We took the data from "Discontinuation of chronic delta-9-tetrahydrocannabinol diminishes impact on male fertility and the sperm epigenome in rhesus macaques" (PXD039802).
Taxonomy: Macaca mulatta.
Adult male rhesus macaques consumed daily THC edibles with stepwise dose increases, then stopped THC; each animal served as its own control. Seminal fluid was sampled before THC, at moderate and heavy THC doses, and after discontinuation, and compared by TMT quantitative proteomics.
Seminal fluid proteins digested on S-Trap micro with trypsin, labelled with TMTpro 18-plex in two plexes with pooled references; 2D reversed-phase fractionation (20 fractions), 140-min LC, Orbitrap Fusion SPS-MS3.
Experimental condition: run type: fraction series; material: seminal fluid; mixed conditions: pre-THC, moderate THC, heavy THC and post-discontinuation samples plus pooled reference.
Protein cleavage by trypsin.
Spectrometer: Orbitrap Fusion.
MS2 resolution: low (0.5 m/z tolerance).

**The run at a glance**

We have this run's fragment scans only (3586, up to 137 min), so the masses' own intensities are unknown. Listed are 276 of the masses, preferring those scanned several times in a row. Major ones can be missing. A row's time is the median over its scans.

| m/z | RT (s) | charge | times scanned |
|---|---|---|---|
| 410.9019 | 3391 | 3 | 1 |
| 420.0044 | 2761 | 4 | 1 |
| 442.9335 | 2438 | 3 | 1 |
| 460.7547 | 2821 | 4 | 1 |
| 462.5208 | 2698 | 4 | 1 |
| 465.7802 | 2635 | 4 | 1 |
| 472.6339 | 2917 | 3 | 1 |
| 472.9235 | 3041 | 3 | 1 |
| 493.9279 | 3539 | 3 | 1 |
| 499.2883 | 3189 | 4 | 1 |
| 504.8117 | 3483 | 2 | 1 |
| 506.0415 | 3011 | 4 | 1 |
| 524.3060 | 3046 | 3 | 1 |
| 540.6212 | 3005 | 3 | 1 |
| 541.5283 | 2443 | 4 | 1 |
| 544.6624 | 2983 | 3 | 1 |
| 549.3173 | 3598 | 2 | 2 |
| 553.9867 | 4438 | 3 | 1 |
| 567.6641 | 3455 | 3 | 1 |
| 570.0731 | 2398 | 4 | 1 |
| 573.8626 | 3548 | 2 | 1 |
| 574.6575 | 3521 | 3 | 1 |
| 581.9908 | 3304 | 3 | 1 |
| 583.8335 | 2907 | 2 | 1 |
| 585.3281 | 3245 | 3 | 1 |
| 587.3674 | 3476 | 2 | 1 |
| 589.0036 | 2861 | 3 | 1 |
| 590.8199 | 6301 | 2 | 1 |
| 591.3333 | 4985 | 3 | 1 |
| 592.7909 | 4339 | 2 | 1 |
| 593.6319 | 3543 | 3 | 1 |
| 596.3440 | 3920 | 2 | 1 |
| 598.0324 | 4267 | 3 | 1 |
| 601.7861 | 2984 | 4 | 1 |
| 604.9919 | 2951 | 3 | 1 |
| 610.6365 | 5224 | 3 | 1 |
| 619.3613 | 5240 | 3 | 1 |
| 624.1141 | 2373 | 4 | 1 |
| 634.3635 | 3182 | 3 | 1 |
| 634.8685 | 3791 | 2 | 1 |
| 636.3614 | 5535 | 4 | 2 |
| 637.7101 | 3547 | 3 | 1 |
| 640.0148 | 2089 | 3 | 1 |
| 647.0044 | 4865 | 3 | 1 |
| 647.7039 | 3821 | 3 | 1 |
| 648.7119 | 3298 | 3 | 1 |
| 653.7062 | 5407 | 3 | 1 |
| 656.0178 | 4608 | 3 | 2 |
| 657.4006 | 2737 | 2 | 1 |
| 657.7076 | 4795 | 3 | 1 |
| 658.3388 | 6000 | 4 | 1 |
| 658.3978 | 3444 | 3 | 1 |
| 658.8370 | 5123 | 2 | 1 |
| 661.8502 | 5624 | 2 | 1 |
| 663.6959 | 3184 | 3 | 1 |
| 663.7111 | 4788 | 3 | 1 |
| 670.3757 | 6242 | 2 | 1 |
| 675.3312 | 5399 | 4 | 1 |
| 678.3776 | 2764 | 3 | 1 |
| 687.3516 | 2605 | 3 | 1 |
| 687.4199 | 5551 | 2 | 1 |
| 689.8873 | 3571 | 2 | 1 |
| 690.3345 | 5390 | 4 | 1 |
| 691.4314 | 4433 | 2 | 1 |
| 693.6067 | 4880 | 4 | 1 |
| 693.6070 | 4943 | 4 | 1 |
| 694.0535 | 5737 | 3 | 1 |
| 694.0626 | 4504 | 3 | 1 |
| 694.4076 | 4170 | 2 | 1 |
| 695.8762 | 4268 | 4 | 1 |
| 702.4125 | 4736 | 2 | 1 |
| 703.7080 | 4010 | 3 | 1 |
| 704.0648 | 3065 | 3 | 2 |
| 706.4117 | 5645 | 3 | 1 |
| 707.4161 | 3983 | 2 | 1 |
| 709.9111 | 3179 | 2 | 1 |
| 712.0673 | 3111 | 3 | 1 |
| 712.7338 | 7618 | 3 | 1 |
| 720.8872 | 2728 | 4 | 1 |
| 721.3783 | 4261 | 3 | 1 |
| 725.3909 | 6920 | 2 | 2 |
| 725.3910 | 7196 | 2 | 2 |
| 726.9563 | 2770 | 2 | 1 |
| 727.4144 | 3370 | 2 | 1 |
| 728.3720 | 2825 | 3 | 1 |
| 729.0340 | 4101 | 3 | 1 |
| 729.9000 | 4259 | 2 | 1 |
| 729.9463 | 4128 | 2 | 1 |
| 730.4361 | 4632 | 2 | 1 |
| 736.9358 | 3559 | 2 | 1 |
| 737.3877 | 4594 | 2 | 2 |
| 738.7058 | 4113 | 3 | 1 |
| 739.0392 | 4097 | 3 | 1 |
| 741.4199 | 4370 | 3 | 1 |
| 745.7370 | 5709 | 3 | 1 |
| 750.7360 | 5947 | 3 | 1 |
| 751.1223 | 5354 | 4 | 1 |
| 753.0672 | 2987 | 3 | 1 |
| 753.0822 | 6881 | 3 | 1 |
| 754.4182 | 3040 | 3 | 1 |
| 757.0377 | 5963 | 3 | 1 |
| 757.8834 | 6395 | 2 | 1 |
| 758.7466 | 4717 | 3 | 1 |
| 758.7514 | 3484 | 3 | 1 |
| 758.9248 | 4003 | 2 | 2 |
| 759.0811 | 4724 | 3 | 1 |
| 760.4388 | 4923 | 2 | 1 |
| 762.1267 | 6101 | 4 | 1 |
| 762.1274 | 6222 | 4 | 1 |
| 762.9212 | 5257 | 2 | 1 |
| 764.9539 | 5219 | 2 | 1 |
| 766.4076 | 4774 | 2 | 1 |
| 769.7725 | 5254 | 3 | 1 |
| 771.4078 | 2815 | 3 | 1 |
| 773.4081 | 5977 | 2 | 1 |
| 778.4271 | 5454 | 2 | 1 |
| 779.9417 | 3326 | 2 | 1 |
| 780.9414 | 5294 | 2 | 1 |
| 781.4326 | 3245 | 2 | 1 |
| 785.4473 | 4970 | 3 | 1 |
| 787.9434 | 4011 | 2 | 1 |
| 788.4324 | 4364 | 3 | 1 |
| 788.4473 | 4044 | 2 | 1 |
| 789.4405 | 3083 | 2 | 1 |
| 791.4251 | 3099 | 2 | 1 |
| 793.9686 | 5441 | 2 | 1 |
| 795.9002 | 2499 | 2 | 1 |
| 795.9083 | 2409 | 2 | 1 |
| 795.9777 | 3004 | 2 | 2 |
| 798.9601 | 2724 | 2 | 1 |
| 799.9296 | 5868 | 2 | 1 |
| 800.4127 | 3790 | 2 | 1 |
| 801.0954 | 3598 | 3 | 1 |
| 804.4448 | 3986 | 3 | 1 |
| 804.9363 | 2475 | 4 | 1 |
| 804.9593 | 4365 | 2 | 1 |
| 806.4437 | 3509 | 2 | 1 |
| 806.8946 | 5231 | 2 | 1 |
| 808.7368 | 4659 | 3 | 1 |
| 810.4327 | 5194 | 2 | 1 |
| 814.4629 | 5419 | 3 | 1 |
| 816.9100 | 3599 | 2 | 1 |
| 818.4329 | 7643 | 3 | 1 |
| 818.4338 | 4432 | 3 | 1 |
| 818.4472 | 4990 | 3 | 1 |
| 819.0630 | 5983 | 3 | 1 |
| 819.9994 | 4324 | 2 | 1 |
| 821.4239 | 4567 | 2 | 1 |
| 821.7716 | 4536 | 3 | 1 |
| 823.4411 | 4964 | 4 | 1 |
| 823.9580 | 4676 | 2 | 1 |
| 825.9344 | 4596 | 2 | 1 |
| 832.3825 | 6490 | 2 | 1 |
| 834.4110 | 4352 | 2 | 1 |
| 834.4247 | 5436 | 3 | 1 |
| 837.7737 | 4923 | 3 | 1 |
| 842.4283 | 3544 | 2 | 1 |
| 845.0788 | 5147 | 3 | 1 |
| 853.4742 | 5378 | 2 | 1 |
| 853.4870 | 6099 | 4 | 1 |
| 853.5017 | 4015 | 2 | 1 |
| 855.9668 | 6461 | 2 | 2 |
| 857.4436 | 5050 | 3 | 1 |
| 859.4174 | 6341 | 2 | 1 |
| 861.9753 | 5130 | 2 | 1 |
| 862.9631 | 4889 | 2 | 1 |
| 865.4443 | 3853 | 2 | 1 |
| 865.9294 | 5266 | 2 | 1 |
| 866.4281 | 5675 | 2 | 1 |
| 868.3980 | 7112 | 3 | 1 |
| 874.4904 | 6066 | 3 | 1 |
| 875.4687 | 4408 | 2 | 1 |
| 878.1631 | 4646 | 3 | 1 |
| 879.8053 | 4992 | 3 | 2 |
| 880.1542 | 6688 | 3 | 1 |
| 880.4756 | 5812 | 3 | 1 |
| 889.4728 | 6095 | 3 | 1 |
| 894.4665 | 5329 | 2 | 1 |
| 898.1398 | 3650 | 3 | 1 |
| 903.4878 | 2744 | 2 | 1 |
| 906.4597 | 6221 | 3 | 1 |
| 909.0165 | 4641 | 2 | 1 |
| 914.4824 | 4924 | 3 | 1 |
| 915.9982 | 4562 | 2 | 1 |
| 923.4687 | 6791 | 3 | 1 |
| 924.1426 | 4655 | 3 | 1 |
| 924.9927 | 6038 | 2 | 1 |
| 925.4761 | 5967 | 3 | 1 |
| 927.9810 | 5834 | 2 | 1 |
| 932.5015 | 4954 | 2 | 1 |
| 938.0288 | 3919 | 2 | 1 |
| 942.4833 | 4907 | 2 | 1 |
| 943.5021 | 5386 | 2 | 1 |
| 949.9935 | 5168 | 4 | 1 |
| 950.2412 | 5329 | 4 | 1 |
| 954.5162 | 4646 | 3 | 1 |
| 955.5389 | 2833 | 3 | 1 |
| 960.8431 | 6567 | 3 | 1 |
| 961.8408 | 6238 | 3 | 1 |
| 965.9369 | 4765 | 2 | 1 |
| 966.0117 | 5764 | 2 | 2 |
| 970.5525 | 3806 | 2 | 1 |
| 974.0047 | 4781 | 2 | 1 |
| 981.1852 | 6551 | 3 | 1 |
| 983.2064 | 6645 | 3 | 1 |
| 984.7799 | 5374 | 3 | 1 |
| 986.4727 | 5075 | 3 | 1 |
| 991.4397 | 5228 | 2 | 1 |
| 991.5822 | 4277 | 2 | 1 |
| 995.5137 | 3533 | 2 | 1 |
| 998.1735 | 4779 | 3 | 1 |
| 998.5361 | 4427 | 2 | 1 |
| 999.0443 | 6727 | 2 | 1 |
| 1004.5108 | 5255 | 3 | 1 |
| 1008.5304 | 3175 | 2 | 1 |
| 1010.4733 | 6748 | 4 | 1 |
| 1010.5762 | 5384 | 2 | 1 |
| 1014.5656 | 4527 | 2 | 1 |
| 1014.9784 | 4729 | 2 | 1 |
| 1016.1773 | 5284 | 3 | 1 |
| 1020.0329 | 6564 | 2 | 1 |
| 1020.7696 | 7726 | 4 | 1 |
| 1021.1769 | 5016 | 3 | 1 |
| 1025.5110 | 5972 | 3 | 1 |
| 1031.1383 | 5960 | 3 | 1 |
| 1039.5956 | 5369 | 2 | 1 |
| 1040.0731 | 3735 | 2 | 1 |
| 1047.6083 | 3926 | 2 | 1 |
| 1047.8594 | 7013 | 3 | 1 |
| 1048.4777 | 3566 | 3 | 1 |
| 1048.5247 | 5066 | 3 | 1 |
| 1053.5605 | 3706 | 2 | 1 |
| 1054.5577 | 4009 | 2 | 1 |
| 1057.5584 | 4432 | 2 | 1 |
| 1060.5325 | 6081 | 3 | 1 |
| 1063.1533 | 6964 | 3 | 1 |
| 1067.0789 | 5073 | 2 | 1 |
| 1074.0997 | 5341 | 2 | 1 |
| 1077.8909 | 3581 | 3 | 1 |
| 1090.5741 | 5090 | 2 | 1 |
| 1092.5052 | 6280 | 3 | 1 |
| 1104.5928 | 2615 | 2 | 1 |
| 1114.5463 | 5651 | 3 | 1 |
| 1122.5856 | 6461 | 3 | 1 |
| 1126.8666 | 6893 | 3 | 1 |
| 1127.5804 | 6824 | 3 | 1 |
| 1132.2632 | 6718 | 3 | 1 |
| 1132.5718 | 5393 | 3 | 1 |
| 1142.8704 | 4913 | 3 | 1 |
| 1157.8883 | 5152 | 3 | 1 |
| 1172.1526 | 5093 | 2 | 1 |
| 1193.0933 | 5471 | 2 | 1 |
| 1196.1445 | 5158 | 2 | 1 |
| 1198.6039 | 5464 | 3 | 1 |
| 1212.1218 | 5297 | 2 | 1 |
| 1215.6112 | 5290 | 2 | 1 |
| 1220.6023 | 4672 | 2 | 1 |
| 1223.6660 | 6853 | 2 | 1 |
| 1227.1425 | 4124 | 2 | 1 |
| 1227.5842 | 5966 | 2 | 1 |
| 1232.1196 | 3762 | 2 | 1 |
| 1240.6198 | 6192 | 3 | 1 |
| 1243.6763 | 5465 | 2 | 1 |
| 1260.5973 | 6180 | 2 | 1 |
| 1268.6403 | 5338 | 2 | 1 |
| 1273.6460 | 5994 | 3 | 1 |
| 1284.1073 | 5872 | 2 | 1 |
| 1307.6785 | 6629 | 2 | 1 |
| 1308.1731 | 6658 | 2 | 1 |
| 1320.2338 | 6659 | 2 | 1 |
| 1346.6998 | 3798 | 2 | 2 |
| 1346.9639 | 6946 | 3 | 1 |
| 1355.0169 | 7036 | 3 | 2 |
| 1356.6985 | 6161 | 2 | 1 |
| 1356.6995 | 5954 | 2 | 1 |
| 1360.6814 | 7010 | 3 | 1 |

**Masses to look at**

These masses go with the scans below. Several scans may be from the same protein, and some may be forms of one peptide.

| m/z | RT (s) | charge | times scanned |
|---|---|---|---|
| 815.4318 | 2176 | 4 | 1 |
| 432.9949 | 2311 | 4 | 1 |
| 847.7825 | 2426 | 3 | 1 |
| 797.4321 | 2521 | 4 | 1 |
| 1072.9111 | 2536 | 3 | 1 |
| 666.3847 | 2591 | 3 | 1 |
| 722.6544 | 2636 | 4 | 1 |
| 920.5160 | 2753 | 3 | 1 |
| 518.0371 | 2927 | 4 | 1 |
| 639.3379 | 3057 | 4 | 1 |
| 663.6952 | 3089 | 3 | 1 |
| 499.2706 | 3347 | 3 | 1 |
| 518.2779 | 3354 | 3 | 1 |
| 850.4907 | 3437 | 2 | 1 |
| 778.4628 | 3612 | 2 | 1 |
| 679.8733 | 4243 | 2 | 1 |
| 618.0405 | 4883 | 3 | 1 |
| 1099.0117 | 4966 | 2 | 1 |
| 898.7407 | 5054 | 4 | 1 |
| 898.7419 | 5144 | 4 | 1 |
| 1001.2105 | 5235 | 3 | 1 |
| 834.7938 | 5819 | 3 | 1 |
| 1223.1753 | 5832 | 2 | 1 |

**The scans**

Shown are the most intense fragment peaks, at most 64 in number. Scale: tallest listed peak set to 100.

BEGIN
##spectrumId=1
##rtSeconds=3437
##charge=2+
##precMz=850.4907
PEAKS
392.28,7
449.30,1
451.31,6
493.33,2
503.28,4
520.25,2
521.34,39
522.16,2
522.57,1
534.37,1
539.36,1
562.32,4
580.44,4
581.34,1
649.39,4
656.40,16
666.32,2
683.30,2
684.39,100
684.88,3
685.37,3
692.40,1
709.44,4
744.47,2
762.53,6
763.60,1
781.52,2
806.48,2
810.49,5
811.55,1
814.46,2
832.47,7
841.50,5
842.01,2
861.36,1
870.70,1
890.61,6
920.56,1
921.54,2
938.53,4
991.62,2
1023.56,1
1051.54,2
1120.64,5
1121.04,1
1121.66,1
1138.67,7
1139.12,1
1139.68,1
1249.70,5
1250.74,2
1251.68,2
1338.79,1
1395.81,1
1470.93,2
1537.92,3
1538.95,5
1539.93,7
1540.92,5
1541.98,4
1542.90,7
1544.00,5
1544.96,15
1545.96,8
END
Ions assigned:
y1 +K[TMTpro] 451.31
y2 +E 580.44
y3 +E 709.44
y4 +T 810.49
y5 +Q 938.53
y7 +SI 1138.67
y8 +I 1251.68
b4 649.39
b5 +I 762.53
b6 +Q 890.61
b7 +T 991.62
b9 +EE 1249.70
y5-NH3 921.54
b5-H2O 744.47
precursor-H2O++ 841.50
y2 M+1 581.34
b5 M+1 763.60
y4 M+1 811.55
b9 M+1 1250.74
Peptide: [TMTpro]-GSISIQTEEK[TMTpro] (99%)
From: Semenogelin-2 (SEMG2, Q95196)

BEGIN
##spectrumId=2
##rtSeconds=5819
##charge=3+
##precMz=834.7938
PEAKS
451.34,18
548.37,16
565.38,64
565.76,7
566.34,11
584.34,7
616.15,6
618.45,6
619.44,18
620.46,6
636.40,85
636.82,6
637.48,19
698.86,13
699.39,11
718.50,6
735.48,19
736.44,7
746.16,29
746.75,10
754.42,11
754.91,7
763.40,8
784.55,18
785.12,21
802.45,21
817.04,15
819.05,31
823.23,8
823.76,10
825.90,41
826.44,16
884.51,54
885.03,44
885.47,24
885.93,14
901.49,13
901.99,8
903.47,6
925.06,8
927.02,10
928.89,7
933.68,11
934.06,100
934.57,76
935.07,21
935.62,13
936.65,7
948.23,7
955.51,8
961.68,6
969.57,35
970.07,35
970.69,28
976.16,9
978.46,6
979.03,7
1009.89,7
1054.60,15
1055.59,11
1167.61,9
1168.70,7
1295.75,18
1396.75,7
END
Ions assigned:
y1 +K[TMTpro] 451.34
y2 +N 565.38
y3 +A 636.40
y4 +V 735.48
b6 955.51
b7 +V 1054.60
b8 +L 1167.61
b8++ 584.34
b9 +Q 1295.75
b10 +T 1396.75
b10++ 698.86
b11++ +E 763.40
b13++ +EL 884.51
b14++ +V 934.06
b15++ +A 969.57
y2-NH3 548.37
y3-H2O 618.45
y3-NH3 619.44
y4-NH3 718.50
b11-H2O++ 754.42
b12-H2O++ 819.05
b14-H2O++ 925.06
y3-NH3 M+1 620.46
y4 M+1 736.44
b7 M+1 1055.59
b8 M+1 1168.70
Peptide: [TMTpro]-GSQTNYVLQTEELVANK[TMTpro] (99%)
From: Semenogelin-2 (SEMG2, Q95196)

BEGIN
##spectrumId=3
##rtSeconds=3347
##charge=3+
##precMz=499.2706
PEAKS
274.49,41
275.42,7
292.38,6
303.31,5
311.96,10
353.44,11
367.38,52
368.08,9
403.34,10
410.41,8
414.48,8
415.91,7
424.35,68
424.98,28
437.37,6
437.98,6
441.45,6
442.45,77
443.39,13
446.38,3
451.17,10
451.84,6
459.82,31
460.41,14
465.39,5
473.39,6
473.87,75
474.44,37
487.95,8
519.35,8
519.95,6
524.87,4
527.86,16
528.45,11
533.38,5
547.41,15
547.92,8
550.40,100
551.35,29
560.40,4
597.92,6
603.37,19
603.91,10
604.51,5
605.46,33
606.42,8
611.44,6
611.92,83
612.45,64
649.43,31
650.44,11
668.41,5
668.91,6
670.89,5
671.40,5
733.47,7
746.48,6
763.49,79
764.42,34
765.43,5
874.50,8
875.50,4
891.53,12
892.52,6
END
Ions assigned:
y3 +EVR 403.34
y4 +F 550.40
y5 +V 649.43
y6 +N 763.49
y7 +Q 891.53
y7++ 446.38
y8++ +Y 527.86
b1 +[TMTpro]-H 442.45
b2 +Y 605.46
b3 +Q 733.47
b3++ 367.38
b4++ +N 424.35
b5++ +V 473.87
b6++ +F 547.41
b7++ +E 611.92
y4-NH3 533.38
y6-NH3 746.48
y7-NH3 874.50
b1 M+1 443.39
y4 M+1 551.35
b2 M+1 606.42
y5 M+1 650.44
y6 M+1 764.42
y7-NH3 M+1 875.50
y7 M+1 892.52
Peptide: [TMTpro]-HYQNVFEVR (99%)
From: Semenogelin-2 (SEMG2, Q95196)

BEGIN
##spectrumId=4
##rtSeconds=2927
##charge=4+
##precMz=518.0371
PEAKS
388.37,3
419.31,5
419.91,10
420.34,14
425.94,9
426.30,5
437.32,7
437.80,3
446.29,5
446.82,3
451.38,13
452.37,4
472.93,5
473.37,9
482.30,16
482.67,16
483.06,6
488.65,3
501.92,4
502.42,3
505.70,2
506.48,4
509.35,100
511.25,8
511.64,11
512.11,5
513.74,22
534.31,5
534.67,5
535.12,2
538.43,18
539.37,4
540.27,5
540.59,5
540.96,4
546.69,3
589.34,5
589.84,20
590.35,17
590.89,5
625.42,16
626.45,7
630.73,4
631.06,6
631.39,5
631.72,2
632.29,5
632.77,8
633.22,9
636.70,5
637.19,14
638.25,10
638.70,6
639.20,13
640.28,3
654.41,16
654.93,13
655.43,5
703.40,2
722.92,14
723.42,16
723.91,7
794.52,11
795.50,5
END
Ions assigned:
y1 +K[TMTpro] 451.38
y2 +S 538.43
y3 +S 625.42
b1 +[TMTpro]-N 419.31
b4 +VFE 794.52
b7++ +VRE 589.84
b8++ +E 654.41
b9++ +H 722.92
precursor-H2O++++ 513.74
y1 M+1 452.37
y2 M+1 539.37
y3 M+1 626.45
b4 M+1 795.50
Peptide: [TMTpro]-NVFEVREEHSSK[TMTpro] (99%)
From: Semenogelin-2 (SEMG2, Q95196)

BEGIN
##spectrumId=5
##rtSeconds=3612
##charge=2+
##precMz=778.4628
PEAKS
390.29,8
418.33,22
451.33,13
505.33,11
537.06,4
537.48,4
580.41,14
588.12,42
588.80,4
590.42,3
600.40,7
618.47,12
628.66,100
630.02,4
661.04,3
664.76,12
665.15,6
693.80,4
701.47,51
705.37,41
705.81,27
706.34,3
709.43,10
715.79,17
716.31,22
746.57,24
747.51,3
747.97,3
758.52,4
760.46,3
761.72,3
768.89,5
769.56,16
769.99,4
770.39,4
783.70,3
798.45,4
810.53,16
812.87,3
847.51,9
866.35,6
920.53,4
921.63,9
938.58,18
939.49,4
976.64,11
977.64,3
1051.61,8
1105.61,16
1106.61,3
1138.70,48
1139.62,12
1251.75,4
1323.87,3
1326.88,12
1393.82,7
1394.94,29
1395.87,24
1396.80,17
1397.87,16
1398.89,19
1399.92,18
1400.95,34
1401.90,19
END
Against scan 1, the neutral mass is about 144.06 Da lighter. Shared peaks include that scan's y1, y2, y3, y4, y5 and y7. Moved by the same mass: that scan's b4 to 505.33 (b2 here), b5 to 618.47 (b3 here), b6 to 746.57 (b4 here), b7 to 847.51 (b5 here), b9 to 1105.61 (b7 here).
Ions assigned:
y1 +K[TMTpro] 451.33
y2 +E 580.41
y3 +E 709.43
y4 +T 810.53
y5 +Q 938.58
y6 +I 1051.61
y7 +S 1138.70
b1 +[TMTpro]-I 418.33
b2 +S 505.33
b3 +I 618.47
b4 +Q 746.57
b5 +T 847.51
b6 +E 976.64
b7 +E 1105.61
y5-H2O 920.53
y5-NH3 921.63
b3-H2O 600.40
a1 390.29
a3 590.42
precursor-H2O++ 769.56
b4 M+1 747.51
y5 M+1 939.49
b6 M+1 977.64
b7 M+1 1106.61
y7 M+1 1139.62
Peptide: [TMTpro]-ISIQTEEK[TMTpro] (99%)
From: Semenogelin-2 (SEMG2, Q95196)

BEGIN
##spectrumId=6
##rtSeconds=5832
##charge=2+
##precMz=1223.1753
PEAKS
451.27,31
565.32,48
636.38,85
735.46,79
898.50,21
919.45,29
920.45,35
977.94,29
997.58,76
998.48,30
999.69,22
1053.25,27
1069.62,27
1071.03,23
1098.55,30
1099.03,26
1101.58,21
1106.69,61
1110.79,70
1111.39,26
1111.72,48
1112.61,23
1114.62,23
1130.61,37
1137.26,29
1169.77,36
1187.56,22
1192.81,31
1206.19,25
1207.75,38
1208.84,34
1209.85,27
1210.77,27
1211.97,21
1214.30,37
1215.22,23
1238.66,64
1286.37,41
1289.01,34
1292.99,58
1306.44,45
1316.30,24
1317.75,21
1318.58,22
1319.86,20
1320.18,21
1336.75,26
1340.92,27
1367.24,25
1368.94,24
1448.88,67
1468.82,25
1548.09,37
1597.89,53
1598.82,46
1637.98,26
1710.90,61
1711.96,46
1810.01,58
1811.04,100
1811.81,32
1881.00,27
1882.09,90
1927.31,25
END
Compared with scan 2, the neutral mass is about 57.02 Da lighter. The peaks in common include that scan's y1, y2 and y3. Moved by the same mass: scan 2's b6 to 898.50 (b5 here), b7 to 997.58 (b6 here), b8 to 1110.79 (b7 here), b9 to 1238.66 (b8 here).
Ions assigned:
y1 +K[TMTpro] 451.27
y2 +N 565.32
y3 +A 636.38
y7 1106.69
y8 +T 1207.75
y10 +LQ 1448.88
y11 +V 1548.09
b5 898.50
b6 +V 997.58
b7 +L 1110.79
b8 +Q 1238.66
b10 +TE 1468.82
b11 +E 1597.89
b13 +LV 1810.01
b14 +A 1881.00
y9-H2O 1317.75
b4 or y4 735.46
b12 or y12 1710.90
precursor-H2O++ 1214.30
b6 M+1 998.48
y8 M+1 1208.84
y9-H2O M+1 1318.58
b11 M+1 1598.82
Peptide: [TMTpro]-SQTNYVLQTEELVANK[TMTpro] (99%)
From: Semenogelin-2 (SEMG2, Q95196)

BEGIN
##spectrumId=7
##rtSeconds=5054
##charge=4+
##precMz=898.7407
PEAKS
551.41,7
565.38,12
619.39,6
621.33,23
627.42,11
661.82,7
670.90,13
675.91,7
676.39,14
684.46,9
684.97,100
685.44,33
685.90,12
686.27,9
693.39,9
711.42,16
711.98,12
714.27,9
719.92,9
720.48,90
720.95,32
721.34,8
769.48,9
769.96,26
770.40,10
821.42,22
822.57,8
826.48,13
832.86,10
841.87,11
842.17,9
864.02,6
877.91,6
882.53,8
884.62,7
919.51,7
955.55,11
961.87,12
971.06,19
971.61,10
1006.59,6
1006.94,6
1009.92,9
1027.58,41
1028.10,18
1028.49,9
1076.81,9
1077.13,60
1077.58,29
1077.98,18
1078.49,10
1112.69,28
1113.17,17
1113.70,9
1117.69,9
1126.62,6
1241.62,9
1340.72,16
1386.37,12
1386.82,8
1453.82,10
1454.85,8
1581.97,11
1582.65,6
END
Ions assigned:
y2 +NK[TMTpro] 565.38
y3 +Q 693.39
y4 +Q 821.42
y5++ +K[TMTpro] 627.42
y6++ +N[Deamidated] 684.97
y7++ +A 720.48
y8++ +V 769.96
y9++ +L 826.48
y11++ +EE 955.55
y14++ +LQT 1126.62
b9 1241.62
b10 +V 1340.72
b11 +L 1453.82
b12 +Q 1581.97
b13++ +T 841.87
b15++ +EE 971.06
b16++ +L 1027.58
b17++ +V 1077.13
b18++ +A 1112.69
b20++ +N[Deamidated]K[TMTpro] 1386.37
y3-NH3 676.39
y4 M+1 822.57
b11 M+1 1454.85
Peptide: [TMTpro]-TQGGSQTNYVLQTEELVAN[Deamidated]K[TMTpro]QQNK[TMTpro] (85%); or [TMTpro]-TQGGSQTNYVLQTEELVANK[TMTpro]Q[Deamidated]QNK[TMTpro] (5%)
Localization is not certain.
From: Semenogelin-2 (SEMG2, Q95196)

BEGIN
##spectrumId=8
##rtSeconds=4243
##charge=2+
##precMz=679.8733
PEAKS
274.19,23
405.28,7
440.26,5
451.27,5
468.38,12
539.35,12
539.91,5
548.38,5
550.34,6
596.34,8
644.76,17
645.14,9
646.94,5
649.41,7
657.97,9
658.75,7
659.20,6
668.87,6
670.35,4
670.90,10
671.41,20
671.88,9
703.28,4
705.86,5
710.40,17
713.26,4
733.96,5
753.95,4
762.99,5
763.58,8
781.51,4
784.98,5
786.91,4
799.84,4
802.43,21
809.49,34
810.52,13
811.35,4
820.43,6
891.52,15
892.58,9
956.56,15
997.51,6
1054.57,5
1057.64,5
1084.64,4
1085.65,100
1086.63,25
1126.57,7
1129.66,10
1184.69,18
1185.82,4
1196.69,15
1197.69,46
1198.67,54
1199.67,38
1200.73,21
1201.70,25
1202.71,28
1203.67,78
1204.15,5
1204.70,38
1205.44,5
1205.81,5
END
Against scan 3, the neutral mass is about 137.06 Da lighter. The peaks in common include scan 3's y4, y5, y6 and y7. Shifted by that mass: that scan's b2 to 468.38 (b1 here), b3 to 596.34 (b2 here).
Ions assigned:
y2 +VR 274.19
y4 +FE 550.34
y5 +V 649.41
y6 +N 763.58
y7 +Q 891.52
b1 +[TMTpro]-Y 468.38
b2 +Q 596.34
b3 +N 710.40
b4 +V 809.49
b5 +F 956.56
b6 +E 1085.65
b7 +V 1184.69
a1 440.26
a4 781.51
a6 1057.64
precursor-H2O++ 670.90
b4 M+1 810.52
y7 M+1 892.58
b6 M+1 1086.63
b7 M+1 1185.82
Peptide: [TMTpro]-YQNVFEVR (99%)
From: Semenogelin-2 (SEMG2, Q95196)

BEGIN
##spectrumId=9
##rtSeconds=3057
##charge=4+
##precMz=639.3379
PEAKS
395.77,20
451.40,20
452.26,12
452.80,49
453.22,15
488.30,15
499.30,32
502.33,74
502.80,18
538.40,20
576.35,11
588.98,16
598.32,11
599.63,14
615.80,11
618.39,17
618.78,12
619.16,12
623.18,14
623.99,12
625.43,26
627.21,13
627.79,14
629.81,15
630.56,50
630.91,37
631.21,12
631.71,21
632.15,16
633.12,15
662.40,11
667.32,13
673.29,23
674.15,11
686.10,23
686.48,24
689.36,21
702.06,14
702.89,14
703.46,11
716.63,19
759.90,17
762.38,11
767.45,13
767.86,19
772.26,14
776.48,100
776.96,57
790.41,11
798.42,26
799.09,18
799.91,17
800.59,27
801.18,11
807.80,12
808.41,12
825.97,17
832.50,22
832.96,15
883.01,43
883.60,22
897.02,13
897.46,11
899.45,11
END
Compared with scan 4, this peptide measures about 485.20 Da heavier. The peaks in common include scan 4's y1, y2 and y3. Shifted by that mass, divided by the ion's charge: that scan's b7++ to 832.50 (b11++ here), b8++ to 897.02 (b12++ here).
Ions assigned:
y1 +K[TMTpro] 451.40
y2 +S 538.40
y3 +S 625.43
y4 +H 762.38
y9++ 702.89
y10++ +F 776.48
y11++ +V 825.97
y12++ +N 883.01
b2 +[TMTpro]-GH 499.30
b3 +Y 662.40
b4 +Q 790.41
b5++ +N 452.80
b6++ +V 502.33
b11++ 832.50
b12++ +E 897.02
Peptide: [TMTpro]-GHYQNVFEVREEHSSK[TMTpro] (99%)
From: Semenogelin-2 (SEMG2, Q95196)

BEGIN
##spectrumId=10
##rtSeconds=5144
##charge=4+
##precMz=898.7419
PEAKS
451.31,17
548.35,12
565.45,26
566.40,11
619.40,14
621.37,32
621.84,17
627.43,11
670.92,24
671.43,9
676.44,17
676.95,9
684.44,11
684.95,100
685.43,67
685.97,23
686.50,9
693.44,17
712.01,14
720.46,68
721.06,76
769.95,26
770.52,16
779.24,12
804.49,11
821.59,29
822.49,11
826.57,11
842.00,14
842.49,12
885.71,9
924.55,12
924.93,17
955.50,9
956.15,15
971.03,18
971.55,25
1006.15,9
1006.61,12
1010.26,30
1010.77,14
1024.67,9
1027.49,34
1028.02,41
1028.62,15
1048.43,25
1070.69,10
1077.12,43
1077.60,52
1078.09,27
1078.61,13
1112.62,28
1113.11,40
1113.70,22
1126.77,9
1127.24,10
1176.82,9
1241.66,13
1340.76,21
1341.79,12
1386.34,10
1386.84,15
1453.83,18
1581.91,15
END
Same precursor as scan 7. Recurring here: that scan's y2, y3, y4, y5++, y6++, y7++, y9++ and y14++.
Ions assigned:
y1 +K[TMTpro] 451.31
y2 +N 565.45
y3 +Q 693.44
y4 +Q 821.59
y5++ +K[TMTpro] 627.43
y6++ +N[Deamidated] 684.95
y7++ +A 720.46
y9++ +LV 826.57
y12++ +TEE 1006.15
y14++ +LQ 1126.77
b9 1241.66
b9++ 621.37
b10 +V 1340.76
b11 +L 1453.83
b12 +Q 1581.91
b13++ +T 842.00
b15++ +EE 971.03
b16++ +L 1028.02
b17++ +V 1077.12
b18++ +A 1112.62
b20++ +N[Deamidated]K[TMTpro] 1386.34
y3-NH3 676.44
y4-NH3 804.49
y2 M+1 566.40
y4 M+1 822.49
b10 M+1 1341.79
Peptide: [TMTpro]-TQGGSQTNYVLQTEELVAN[Deamidated]K[TMTpro]QQNK[TMTpro] (80%); or [TMTpro]-TQGGSQTNYVLQTEELVANK[TMTpro]Q[Deamidated]QNK[TMTpro] (10%)
Localization is not certain.
From: Semenogelin-2 (SEMG2, Q95196)

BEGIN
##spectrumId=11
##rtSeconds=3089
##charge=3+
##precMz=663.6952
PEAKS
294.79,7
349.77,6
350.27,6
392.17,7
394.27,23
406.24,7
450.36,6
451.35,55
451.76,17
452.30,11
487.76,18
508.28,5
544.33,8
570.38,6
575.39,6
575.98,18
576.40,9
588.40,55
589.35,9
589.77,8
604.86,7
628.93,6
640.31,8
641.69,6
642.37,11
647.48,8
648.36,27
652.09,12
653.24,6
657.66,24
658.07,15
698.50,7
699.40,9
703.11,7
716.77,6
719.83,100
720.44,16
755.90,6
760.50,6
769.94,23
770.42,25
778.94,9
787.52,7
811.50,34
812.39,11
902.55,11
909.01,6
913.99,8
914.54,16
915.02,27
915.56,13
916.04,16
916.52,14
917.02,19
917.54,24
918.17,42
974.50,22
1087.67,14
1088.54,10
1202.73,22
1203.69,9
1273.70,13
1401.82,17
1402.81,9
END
Ions assigned:
y1 +K[TMTpro] 451.35
y2 +H 588.40
y2++ 294.79
y4 +AQ 787.52
y5 +N[Deamidated] 902.55
y5++ 451.76
y6++ +L 508.28
y7++ +Y 589.77
b1 +[TMTpro]-S 392.17
b3 +QQ 648.36
b4 +Y 811.50
b5 +Y 974.50
b5++ 487.76
b6 +L 1087.67
b6++ 544.33
b7 +N[Deamidated] 1202.73
b8 +A 1273.70
b9 +Q 1401.82
b10++ +H 769.94
y2-H2O 570.38
y3-H2O 698.50
y3-NH3 699.40
precursor-H2O+++ 658.07
y2 M+1 589.35
b4 M+1 812.39
b6 M+1 1088.54
b7 M+1 1203.69
b9 M+1 1402.81
Peptide: [TMTpro]-SQQYYLN[Deamidated]AQHK[TMTpro] (99%)
From: Semenogelin-2 (SEMG2, Q95196)

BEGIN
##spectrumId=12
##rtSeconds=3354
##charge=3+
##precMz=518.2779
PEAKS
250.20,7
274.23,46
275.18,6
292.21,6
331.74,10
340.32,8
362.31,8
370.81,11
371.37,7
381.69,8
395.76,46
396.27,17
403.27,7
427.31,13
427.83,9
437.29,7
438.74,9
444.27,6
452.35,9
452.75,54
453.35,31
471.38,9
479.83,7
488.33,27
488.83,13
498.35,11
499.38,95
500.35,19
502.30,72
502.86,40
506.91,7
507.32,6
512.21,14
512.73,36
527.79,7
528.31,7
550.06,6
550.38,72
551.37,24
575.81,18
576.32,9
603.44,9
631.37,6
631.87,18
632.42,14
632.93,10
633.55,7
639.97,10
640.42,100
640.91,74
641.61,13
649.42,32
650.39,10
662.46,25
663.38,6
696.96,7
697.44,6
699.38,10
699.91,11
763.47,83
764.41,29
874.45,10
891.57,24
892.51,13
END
Against scan 3, the neutral mass is about 57.02 Da heavier. Shared peaks include that scan's y3, y4, y5, y6, y7 and y8++. Shifted by that mass, divided by the ion's charge: scan 3's b1 to 499.38 (b2 here), b2 to 662.46 (b3 here), b3++ to 395.76 (b4++ here), b4++ to 452.75 (b5++ here), b5++ to 502.30 (b6++ here).
Ions assigned:
y2 +VR 274.23
y3 +E 403.27
y4 +F 550.38
y5 +V 649.42
y6 +N 763.47
y7 +Q 891.57
y8++ +Y 527.79
b1 +[TMTpro]-G 362.31
b2 +H 499.38
b2++ 250.20
b3 +Y 662.46
b3++ 331.74
b4++ +Q 395.76
b5++ +N 452.75
b6++ +V 502.30
b7++ +F 575.81
b8++ +E 640.42
y7-H2O++ 437.29
a2 471.38
precursor-H2O+++ 512.73
b2 M+1 500.35
y4 M+1 551.37
y5 M+1 650.39
b3 M+1 663.38
y6 M+1 764.41
y7 M+1 892.51
Peptide: [TMTpro]-GHYQNVFEVR (99%)
From: Semenogelin-2 (SEMG2, Q95196)

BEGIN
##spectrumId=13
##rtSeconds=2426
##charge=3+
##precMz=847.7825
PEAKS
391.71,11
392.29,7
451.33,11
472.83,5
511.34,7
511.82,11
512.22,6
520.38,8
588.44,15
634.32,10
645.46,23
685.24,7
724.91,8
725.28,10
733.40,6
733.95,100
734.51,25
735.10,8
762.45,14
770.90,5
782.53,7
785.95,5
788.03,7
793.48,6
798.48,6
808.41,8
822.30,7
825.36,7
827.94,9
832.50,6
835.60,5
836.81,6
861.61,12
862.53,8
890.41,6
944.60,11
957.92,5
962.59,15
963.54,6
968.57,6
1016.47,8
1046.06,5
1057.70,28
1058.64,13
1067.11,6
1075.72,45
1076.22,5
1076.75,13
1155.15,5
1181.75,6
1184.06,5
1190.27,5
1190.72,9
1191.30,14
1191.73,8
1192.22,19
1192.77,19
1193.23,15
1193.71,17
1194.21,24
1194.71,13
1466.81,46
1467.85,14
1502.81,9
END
Ions assigned:
y1 +K[TMTpro] 451.33
y2 +H 588.44
y3 +G 645.46
y4 +H 782.53
y4++ 391.71
y10 1466.81
y10++ 733.95
b1 +[TMTpro]-S 392.29
b2 +Q 520.38
b3 +N 634.32
b4 +Q 762.45
b5 +V 861.61
b6 +T 962.59
b11 1502.81
b16++ 1046.06
y10-H2O++ 724.91
b6-H2O 944.60
b7-H2O 1057.70
b15-H2O++ 968.57
y16++ or b7 1075.72
b5 M+1 862.53
b6 M+1 963.54
y10 M+1 1467.85
Peptide: [TMTpro]-SQNQVTIPSQDQEHGHK[TMTpro] (99%)
From: Semenogelin-2 (SEMG2, Q95196)

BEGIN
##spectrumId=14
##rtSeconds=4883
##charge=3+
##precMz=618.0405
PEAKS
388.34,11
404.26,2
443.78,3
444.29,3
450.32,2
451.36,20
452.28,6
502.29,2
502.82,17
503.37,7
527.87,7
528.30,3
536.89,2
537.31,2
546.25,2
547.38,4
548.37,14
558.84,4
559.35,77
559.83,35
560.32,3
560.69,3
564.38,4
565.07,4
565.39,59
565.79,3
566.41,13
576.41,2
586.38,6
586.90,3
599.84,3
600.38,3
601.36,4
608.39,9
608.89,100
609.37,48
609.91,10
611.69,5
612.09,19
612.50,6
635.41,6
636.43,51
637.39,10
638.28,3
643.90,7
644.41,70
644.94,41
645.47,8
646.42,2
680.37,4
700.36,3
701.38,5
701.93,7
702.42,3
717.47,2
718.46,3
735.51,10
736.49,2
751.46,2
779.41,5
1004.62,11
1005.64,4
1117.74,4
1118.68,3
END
Relative to scan 6, the neutral mass is about 593.24 Da lighter. Shared peaks include scan 6's y1, y2 and y3. Shifted by that mass: scan 6's b6 to 404.26 (b1 here), b11 to 1004.62 (b6 here).
Ions assigned:
y1 +K[TMTpro] 451.36
y2 +N 565.39
y3 +A 636.43
y4 +V 735.51
b1 +[TMTpro]-V 404.26
b6 1004.62
b6++ 502.82
b7 +L 1117.74
b7++ 559.35
b8++ +V 608.89
b9++ +A 644.41
y2-H2O 547.38
y2-NH3 548.37
y4-H2O 717.47
precursor-H2O+++ 612.09
y1 M+1 452.28
y3 M+1 637.39
y4 M+1 736.49
b6 M+1 1005.64
b7 M+1 1118.68
Peptide: [TMTpro]-VLQTEELVANK[TMTpro] (99%)
From: Semenogelin-2 (SEMG2, Q95196)

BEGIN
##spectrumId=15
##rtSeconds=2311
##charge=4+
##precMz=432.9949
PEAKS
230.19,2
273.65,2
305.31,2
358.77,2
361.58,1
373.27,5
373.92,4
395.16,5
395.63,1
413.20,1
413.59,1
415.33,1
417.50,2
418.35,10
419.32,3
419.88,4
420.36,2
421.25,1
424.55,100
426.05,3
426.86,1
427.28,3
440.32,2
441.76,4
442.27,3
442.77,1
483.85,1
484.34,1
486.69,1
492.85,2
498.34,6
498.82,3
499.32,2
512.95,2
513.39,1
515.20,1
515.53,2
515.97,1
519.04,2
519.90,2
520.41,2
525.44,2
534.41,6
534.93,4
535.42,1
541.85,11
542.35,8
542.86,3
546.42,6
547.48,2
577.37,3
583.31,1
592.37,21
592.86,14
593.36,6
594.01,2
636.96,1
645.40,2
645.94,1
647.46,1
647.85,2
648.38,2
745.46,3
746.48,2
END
Ions assigned:
y3 +QHR 440.32
y4 +H 577.37
y5 +A 648.38
y6 +P 745.46
y6++ 373.27
y7++ +H 441.76
y8++ +L 498.34
y10++ +TS 592.37
b1 +[TMTpro]-L 418.35
b2 +Q 546.42
b5++ +TSL 424.55
b6++ +H 492.85
b1 M+1 419.32
b2 M+1 547.48
y6 M+1 746.48
Peptide: [TMTpro]-LQTSLHPAHQHR (99%)
From: Semenogelin-2 (SEMG2, Q95196)

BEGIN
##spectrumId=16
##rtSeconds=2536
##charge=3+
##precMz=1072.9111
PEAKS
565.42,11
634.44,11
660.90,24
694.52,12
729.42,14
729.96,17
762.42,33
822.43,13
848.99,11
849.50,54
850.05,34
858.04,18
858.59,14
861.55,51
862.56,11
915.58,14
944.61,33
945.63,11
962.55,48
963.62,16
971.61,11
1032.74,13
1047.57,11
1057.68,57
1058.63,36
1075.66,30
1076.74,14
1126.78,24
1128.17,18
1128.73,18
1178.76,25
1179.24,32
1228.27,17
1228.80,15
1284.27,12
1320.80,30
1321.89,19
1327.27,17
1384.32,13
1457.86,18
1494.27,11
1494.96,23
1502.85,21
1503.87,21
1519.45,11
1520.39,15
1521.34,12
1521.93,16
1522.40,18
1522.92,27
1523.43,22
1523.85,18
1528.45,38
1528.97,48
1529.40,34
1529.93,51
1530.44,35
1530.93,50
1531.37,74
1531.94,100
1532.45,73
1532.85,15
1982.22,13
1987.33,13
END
Against scan 13, this peptide measures about 675.39 Da heavier. Recurring here: that scan's b3, b4, b5, b6 and b11. Shifted by that mass, divided by the ion's charge: scan 13's y1 to 1126.78 (y4 here), y3 to 1320.80 (y6 here), y4 to 1457.86 (y7 here), y4++ to 729.42 (y7++ here).
Ions assigned:
y2 +NK[TMTpro] 565.42
y4 +K[TMTpro]E 1126.78
y6 +GH 1320.80
y6++ 660.90
y7 +H 1457.86
y7++ 729.42
y9++ +QE 858.04
y10++ +D 915.58
y14++ 1128.17
y15++ +T 1178.76
y16++ +V 1228.27
b3 +[TMTpro]-SQN 634.44
b4 +Q 762.42
b5 +V 861.55
b6 +T 962.55
b7 +I 1075.66
b11 1502.85
b6-H2O 944.61
b7-H2O 1057.68
y3 or b10++ 694.52
b5 M+1 862.56
b6-H2O M+1 945.63
b6 M+1 963.62
b7-H2O M+1 1058.63
b7 M+1 1076.74
y6 M+1 1321.89
b11 M+1 1503.87
Peptide: [TMTpro]-SQNQVTIPSQDQEHGHK[TMTpro]ENK[TMTpro] (99%)
From: Semenogelin-2 (SEMG2, Q95196)

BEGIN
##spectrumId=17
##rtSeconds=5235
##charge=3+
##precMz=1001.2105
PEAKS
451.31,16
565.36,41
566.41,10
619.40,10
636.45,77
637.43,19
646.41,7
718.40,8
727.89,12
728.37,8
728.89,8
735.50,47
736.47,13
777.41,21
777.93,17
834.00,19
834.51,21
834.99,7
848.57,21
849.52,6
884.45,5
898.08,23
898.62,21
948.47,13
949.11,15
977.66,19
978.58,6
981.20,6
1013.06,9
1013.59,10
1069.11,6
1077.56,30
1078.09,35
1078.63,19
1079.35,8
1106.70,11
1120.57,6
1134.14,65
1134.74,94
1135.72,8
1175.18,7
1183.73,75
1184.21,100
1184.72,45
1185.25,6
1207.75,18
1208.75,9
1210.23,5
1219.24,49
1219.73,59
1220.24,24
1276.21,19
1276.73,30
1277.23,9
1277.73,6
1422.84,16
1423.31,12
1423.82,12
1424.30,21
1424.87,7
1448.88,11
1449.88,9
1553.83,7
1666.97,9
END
Against scan 2, the neutral mass is about 499.25 Da heavier. Shared peaks include scan 2's y1, y2, y3 and y4. Shifted by that mass, divided by the ion's charge: that scan's b7 to 1553.83 (b12 here), b8 to 1666.97 (b13 here), b8++ to 834.00 (b13++ here), b11++ to 1013.06 (b16++ here), b13++ to 1134.14 (b18++ here).
Ions assigned:
y1 +K[TMTpro] 451.31
y2 +N 565.36
y3 +A 636.45
y4 +V 735.50
y5 +L 848.57
y6 +E 977.66
y7 +E 1106.70
y8 +T 1207.75
y10 +LQ 1448.88
b3 +[TMTpro]-GRT 619.40
b10++ 646.41
b11++ +Y 727.89
b12 +V 1553.83
b12++ 777.41
b13 +L 1666.97
b13++ 834.00
b14++ +Q 898.08
b16++ +TE 1013.06
b17++ +E 1077.56
b18++ +L 1134.14
b19++ +V 1183.73
b20++ +A 1219.24
b21++ +N 1276.21
y4-NH3 718.40
b20-H2O++ 1210.23
b7 or b15++ 948.47
y2 M+1 566.41
y3 M+1 637.43
y4 M+1 736.47
y5 M+1 849.52
y6 M+1 978.58
y8 M+1 1208.75
y10 M+1 1449.88
Peptide: [TMTpro]-GRTQGGSQTNYVLQTEELVANK[TMTpro] (99%)
From: Semenogelin-2 (SEMG2, Q95196)

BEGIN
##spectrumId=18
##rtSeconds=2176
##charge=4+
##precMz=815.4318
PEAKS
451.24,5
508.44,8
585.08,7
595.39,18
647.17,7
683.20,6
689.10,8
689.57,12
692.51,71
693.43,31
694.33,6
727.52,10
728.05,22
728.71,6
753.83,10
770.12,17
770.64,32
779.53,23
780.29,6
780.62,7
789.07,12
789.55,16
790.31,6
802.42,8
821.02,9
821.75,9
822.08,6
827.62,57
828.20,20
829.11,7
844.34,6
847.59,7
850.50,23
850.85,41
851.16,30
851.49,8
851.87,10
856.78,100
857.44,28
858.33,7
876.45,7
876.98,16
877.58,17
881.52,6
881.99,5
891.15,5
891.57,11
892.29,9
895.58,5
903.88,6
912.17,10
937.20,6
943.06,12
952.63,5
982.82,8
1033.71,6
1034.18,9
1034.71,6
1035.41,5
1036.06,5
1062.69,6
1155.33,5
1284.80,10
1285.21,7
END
Ions assigned:
y1 +K[TMTpro] 451.24
y2 +G 508.44
y3 +S 595.39
y4 +P 692.51
y5 +S 779.53
y12++ 753.83
b11++ 876.98
b14++ +PSQ[Deamidated] 1033.71
b14+++ 689.57
b16++ +DQ 1155.33
b16+++ 770.64
b17+++ +G 789.55
b18+++ +N 827.62
b19+++ +S 856.78
y18+++ or b15+++ 728.05
y4 M+1 693.43
Peptide: [TMTpro]-K[TMTpro]GGQVHHGTQNPSQ[Deamidated]DQGNSPSGK[TMTpro] (30%); or [TMTpro]-K[TMTpro]GGQVHHGTQNPSQDQGN[Deamidated]SPSGK[TMTpro] (20%); or [TMTpro]-K[TMTpro]GGQVHHGTQN[Deamidated]PSQDQGNSPSGK[TMTpro] (15%); or [TMTpro]-K[TMTpro]GGQVHHGTQNPSQDQ[Deamidated]GNSPSGK[TMTpro] (10%)
Localization is not certain.
From: Semenogelin-2 (SEMG2, Q95196), if the peptide is right

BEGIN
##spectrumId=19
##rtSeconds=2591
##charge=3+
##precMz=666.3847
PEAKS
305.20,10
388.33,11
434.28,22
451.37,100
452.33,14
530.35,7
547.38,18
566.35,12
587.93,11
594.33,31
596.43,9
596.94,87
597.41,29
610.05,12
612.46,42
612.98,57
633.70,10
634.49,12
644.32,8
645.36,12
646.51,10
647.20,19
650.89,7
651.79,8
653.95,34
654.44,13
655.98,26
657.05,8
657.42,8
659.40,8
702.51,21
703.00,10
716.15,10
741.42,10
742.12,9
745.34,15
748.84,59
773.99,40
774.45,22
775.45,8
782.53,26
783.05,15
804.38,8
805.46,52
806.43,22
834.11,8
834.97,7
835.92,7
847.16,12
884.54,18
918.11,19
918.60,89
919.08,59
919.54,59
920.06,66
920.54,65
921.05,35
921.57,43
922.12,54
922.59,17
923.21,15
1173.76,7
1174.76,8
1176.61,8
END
Ions assigned:
y1 +K[TMTpro] 451.37
y2 +D 566.35
y5++ +PK[TMTpro]P 596.94
y6++ +N 653.95
y7++ +P 702.51
y8++ +C[Carbamidomethyl] 782.53
b1 +[TMTpro]-E 434.28
b2 +C[Carbamidomethyl] 594.33
b4 +PN 805.46
b8++ 773.99
y5-H2O 1174.76
y1 M+1 452.33
b4 M+1 806.43
Peptide: [TMTpro]-EC[Carbamidomethyl]PNPK[TMTpro]PDK[TMTpro] (75%)
From: Semaphorin-7A (SEMA7A, H9G0X2), if the peptide is right

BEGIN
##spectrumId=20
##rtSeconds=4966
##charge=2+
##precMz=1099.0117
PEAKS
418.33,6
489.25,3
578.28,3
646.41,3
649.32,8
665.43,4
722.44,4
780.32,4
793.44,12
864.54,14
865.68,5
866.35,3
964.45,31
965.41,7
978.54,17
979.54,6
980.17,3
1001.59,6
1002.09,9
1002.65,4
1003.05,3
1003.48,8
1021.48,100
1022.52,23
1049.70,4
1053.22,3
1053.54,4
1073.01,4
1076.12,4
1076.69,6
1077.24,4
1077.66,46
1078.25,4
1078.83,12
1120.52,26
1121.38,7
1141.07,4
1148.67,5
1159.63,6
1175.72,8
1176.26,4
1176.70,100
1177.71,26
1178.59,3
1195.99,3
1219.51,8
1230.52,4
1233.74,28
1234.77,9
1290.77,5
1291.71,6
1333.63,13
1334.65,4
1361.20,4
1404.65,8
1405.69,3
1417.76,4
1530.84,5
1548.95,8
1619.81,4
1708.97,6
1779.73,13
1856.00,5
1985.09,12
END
Ions assigned: -
Peptide: not identified

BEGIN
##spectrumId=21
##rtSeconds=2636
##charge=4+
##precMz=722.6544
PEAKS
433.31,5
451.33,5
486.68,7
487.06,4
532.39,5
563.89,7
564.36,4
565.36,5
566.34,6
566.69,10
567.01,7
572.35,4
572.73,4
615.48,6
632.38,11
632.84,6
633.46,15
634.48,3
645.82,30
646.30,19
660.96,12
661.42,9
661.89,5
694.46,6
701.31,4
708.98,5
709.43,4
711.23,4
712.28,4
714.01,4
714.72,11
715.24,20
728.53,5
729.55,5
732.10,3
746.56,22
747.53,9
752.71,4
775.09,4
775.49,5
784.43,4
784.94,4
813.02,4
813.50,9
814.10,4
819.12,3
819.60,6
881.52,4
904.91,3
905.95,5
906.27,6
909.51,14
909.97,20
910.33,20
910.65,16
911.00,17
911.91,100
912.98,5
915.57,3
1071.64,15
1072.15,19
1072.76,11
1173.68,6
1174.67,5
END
Against scan 16, the neutral mass is about 329.12 Da lighter. Recurring here: that scan's y2, y6++ and y10++. Moved by the same mass: that scan's b5 to 532.39 (b2 here), b6 to 633.46 (b3 here), b7 to 746.56 (b4 here), b11 to 1173.68 (b8 here).
Ions assigned:
y1 +K[TMTpro] 451.33
y2 +N 565.36
y3 +E 694.46
y5++ +HK[TMTpro] 632.38
y6++ +G 660.96
y10++ 915.57
y13++ +PSQ 1071.64
y13+++ 714.72
b2 +[TMTpro]-QV 532.39
b3 +T 633.46
b4 +I 746.56
b8 1173.68
b11++ +QEH 784.43
b13++ +GH 881.52
b4-H2O 728.53
b3 M+1 634.48
b4 M+1 747.53
b8 M+1 1174.67
Peptide: [TMTpro]-QVTIPSQDQEHGHK[TMTpro]ENK[TMTpro] (99%)
From: Semenogelin-2 (SEMG2, Q95196)

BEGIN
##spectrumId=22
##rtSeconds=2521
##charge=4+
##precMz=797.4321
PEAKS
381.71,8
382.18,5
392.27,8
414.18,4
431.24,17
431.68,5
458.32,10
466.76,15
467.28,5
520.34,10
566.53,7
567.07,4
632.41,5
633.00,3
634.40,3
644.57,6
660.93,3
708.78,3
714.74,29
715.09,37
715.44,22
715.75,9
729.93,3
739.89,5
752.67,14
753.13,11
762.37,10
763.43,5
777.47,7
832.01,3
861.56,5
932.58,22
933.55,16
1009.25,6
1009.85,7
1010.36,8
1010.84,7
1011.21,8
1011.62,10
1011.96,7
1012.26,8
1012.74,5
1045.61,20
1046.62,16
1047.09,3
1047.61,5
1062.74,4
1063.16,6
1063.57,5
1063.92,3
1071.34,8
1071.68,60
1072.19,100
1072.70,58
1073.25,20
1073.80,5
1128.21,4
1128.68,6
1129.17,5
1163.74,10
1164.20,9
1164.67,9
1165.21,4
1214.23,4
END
Ions assigned:
y13++ 1071.68
y13+++ 715.09
y14++ +I 1128.21
y14+++ 752.67
y15++ +A 1163.74
b1 +[TMTpro]-S 392.27
b2 +Q 520.34
b3 +N 634.40
b4 +Q 762.37
b5 +V 861.56
b5++ 431.24
b6 +A 932.58
b6++ 466.76
b7 +I 1045.61
b4 M+1 763.43
b6 M+1 933.55
b7 M+1 1046.62
Peptide: [TMTpro]-SQNQVAIPSQDQEHGHK[TMTpro]ENK[TMTpro] (99%)
From: Semenogelin-2 (SEMG2, Q95196)

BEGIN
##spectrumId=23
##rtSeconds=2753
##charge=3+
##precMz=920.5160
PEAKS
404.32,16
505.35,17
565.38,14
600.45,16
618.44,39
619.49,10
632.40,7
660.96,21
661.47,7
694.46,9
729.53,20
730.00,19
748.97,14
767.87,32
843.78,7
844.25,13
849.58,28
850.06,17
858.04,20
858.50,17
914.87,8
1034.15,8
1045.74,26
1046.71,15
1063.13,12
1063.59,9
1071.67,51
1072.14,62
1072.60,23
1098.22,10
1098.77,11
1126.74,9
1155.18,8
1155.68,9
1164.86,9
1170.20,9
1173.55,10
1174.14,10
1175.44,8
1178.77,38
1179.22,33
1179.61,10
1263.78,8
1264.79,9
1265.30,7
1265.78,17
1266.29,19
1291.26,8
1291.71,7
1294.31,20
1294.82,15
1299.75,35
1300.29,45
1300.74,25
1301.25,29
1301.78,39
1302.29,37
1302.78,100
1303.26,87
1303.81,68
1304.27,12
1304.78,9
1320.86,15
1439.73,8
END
Relative to scan 21, this peptide measures about 128.06 Da lighter. Recurring here: that scan's y2, y3, y5++, y6++ and y13++. Moved by the same mass: that scan's b2 to 404.32 (b1 here), b3 to 505.35 (b2 here), b4 to 618.44 (b3 here), b8 to 1045.74 (b7 here).
Ions assigned:
y2 +NK[TMTpro] 565.38
y3 +E 694.46
y4 +K[TMTpro] 1126.74
y5 +H 1263.78
y5++ 632.40
y6 +G 1320.86
y6++ 660.96
y7++ +H 729.53
y9++ +QE 858.04
y13++ 1071.67
y15++ +TI 1178.77
b1 +[TMTpro]-V 404.32
b2 +T 505.35
b3 +I 618.44
b7 1045.74
b8 +Q 1173.55
b9 +E 1302.78
b10 +H 1439.73
b11++ +G 748.97
b14++ +HK[TMTpro]E 1098.22
b15++ +N 1155.18
b3-H2O 600.45
precursor-H2O+++ 914.87
b3 M+1 619.49
b7 M+1 1046.71
Peptide: [TMTpro]-VTIPSQDQEHGHK[TMTpro]ENK[TMTpro] (99%)
From: Semenogelin-2 (SEMG2, Q95196)

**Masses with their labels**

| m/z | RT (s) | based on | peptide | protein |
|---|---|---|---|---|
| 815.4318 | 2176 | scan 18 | [TMTpro]-K[TMTpro]GGQVHHGTQNPSQ[Deamidated]DQGNSPSGK[TMTpro] (only a guess) | SEMG2, if the peptide is right |
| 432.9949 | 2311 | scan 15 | [TMTpro]-LQTSLHPAHQHR | SEMG2 |
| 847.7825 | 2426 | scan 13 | [TMTpro]-SQNQVTIPSQDQEHGHK[TMTpro] | SEMG2 |
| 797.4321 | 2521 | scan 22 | [TMTpro]-SQNQVAIPSQDQEHGHK[TMTpro]ENK[TMTpro] | SEMG2 |
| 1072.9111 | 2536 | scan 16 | [TMTpro]-SQNQVTIPSQDQEHGHK[TMTpro]ENK[TMTpro] | SEMG2 |
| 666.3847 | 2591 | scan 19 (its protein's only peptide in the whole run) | [TMTpro]-EC[Carbamidomethyl]PNPK[TMTpro]PDK[TMTpro] (uncertain) | SEMA7A, if the peptide is right (rests on one peptide) |
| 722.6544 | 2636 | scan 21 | [TMTpro]-QVTIPSQDQEHGHK[TMTpro]ENK[TMTpro] | SEMG2 |
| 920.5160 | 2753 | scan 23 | [TMTpro]-VTIPSQDQEHGHK[TMTpro]ENK[TMTpro] | SEMG2 |
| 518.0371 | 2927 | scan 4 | [TMTpro]-NVFEVREEHSSK[TMTpro] | SEMG2 |
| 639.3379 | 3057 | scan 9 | [TMTpro]-GHYQNVFEVREEHSSK[TMTpro] | SEMG2 |
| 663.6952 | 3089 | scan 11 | [TMTpro]-SQQYYLN[Deamidated]AQHK[TMTpro] | SEMG2 |
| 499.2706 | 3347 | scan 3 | [TMTpro]-HYQNVFEVR | SEMG2 |
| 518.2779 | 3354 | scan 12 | [TMTpro]-GHYQNVFEVR | SEMG2 |
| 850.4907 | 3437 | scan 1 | [TMTpro]-GSISIQTEEK[TMTpro] | SEMG2 |
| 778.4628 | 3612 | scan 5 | [TMTpro]-ISIQTEEK[TMTpro] | SEMG2 |
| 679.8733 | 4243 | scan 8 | [TMTpro]-YQNVFEVR | SEMG2 |
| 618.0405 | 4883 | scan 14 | [TMTpro]-VLQTEELVANK[TMTpro] | SEMG2 |
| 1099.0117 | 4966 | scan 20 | not assigned | - |
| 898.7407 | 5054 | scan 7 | [TMTpro]-TQGGSQTNYVLQTEELVAN[Deamidated]K[TMTpro]QQNK[TMTpro] (site uncertain) | SEMG2 |
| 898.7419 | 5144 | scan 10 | [TMTpro]-TQGGSQTNYVLQTEELVAN[Deamidated]K[TMTpro]QQNK[TMTpro] (site uncertain) | SEMG2 |
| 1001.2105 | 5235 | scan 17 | [TMTpro]-GRTQGGSQTNYVLQTEELVANK[TMTpro] | SEMG2 |
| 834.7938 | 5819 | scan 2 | [TMTpro]-GSQTNYVLQTEELVANK[TMTpro] | SEMG2 |
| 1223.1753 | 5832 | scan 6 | [TMTpro]-SQTNYVLQTEELVANK[TMTpro] | SEMG2 |

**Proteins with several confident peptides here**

- Scans 1, 2, 3, 4, 5, 6, 7, 8, 9, 10, 11, 12, 13, 14, 15, 16, 17, 21, 22 and 23: 19 peptides of Semenogelin-2 (SEMG2, Q95196). These scans cover residues 82-92, 184-209, 222-249, 316-325, 330-349 and 510-529 of its 706 residues. Scan 18 may belong here too.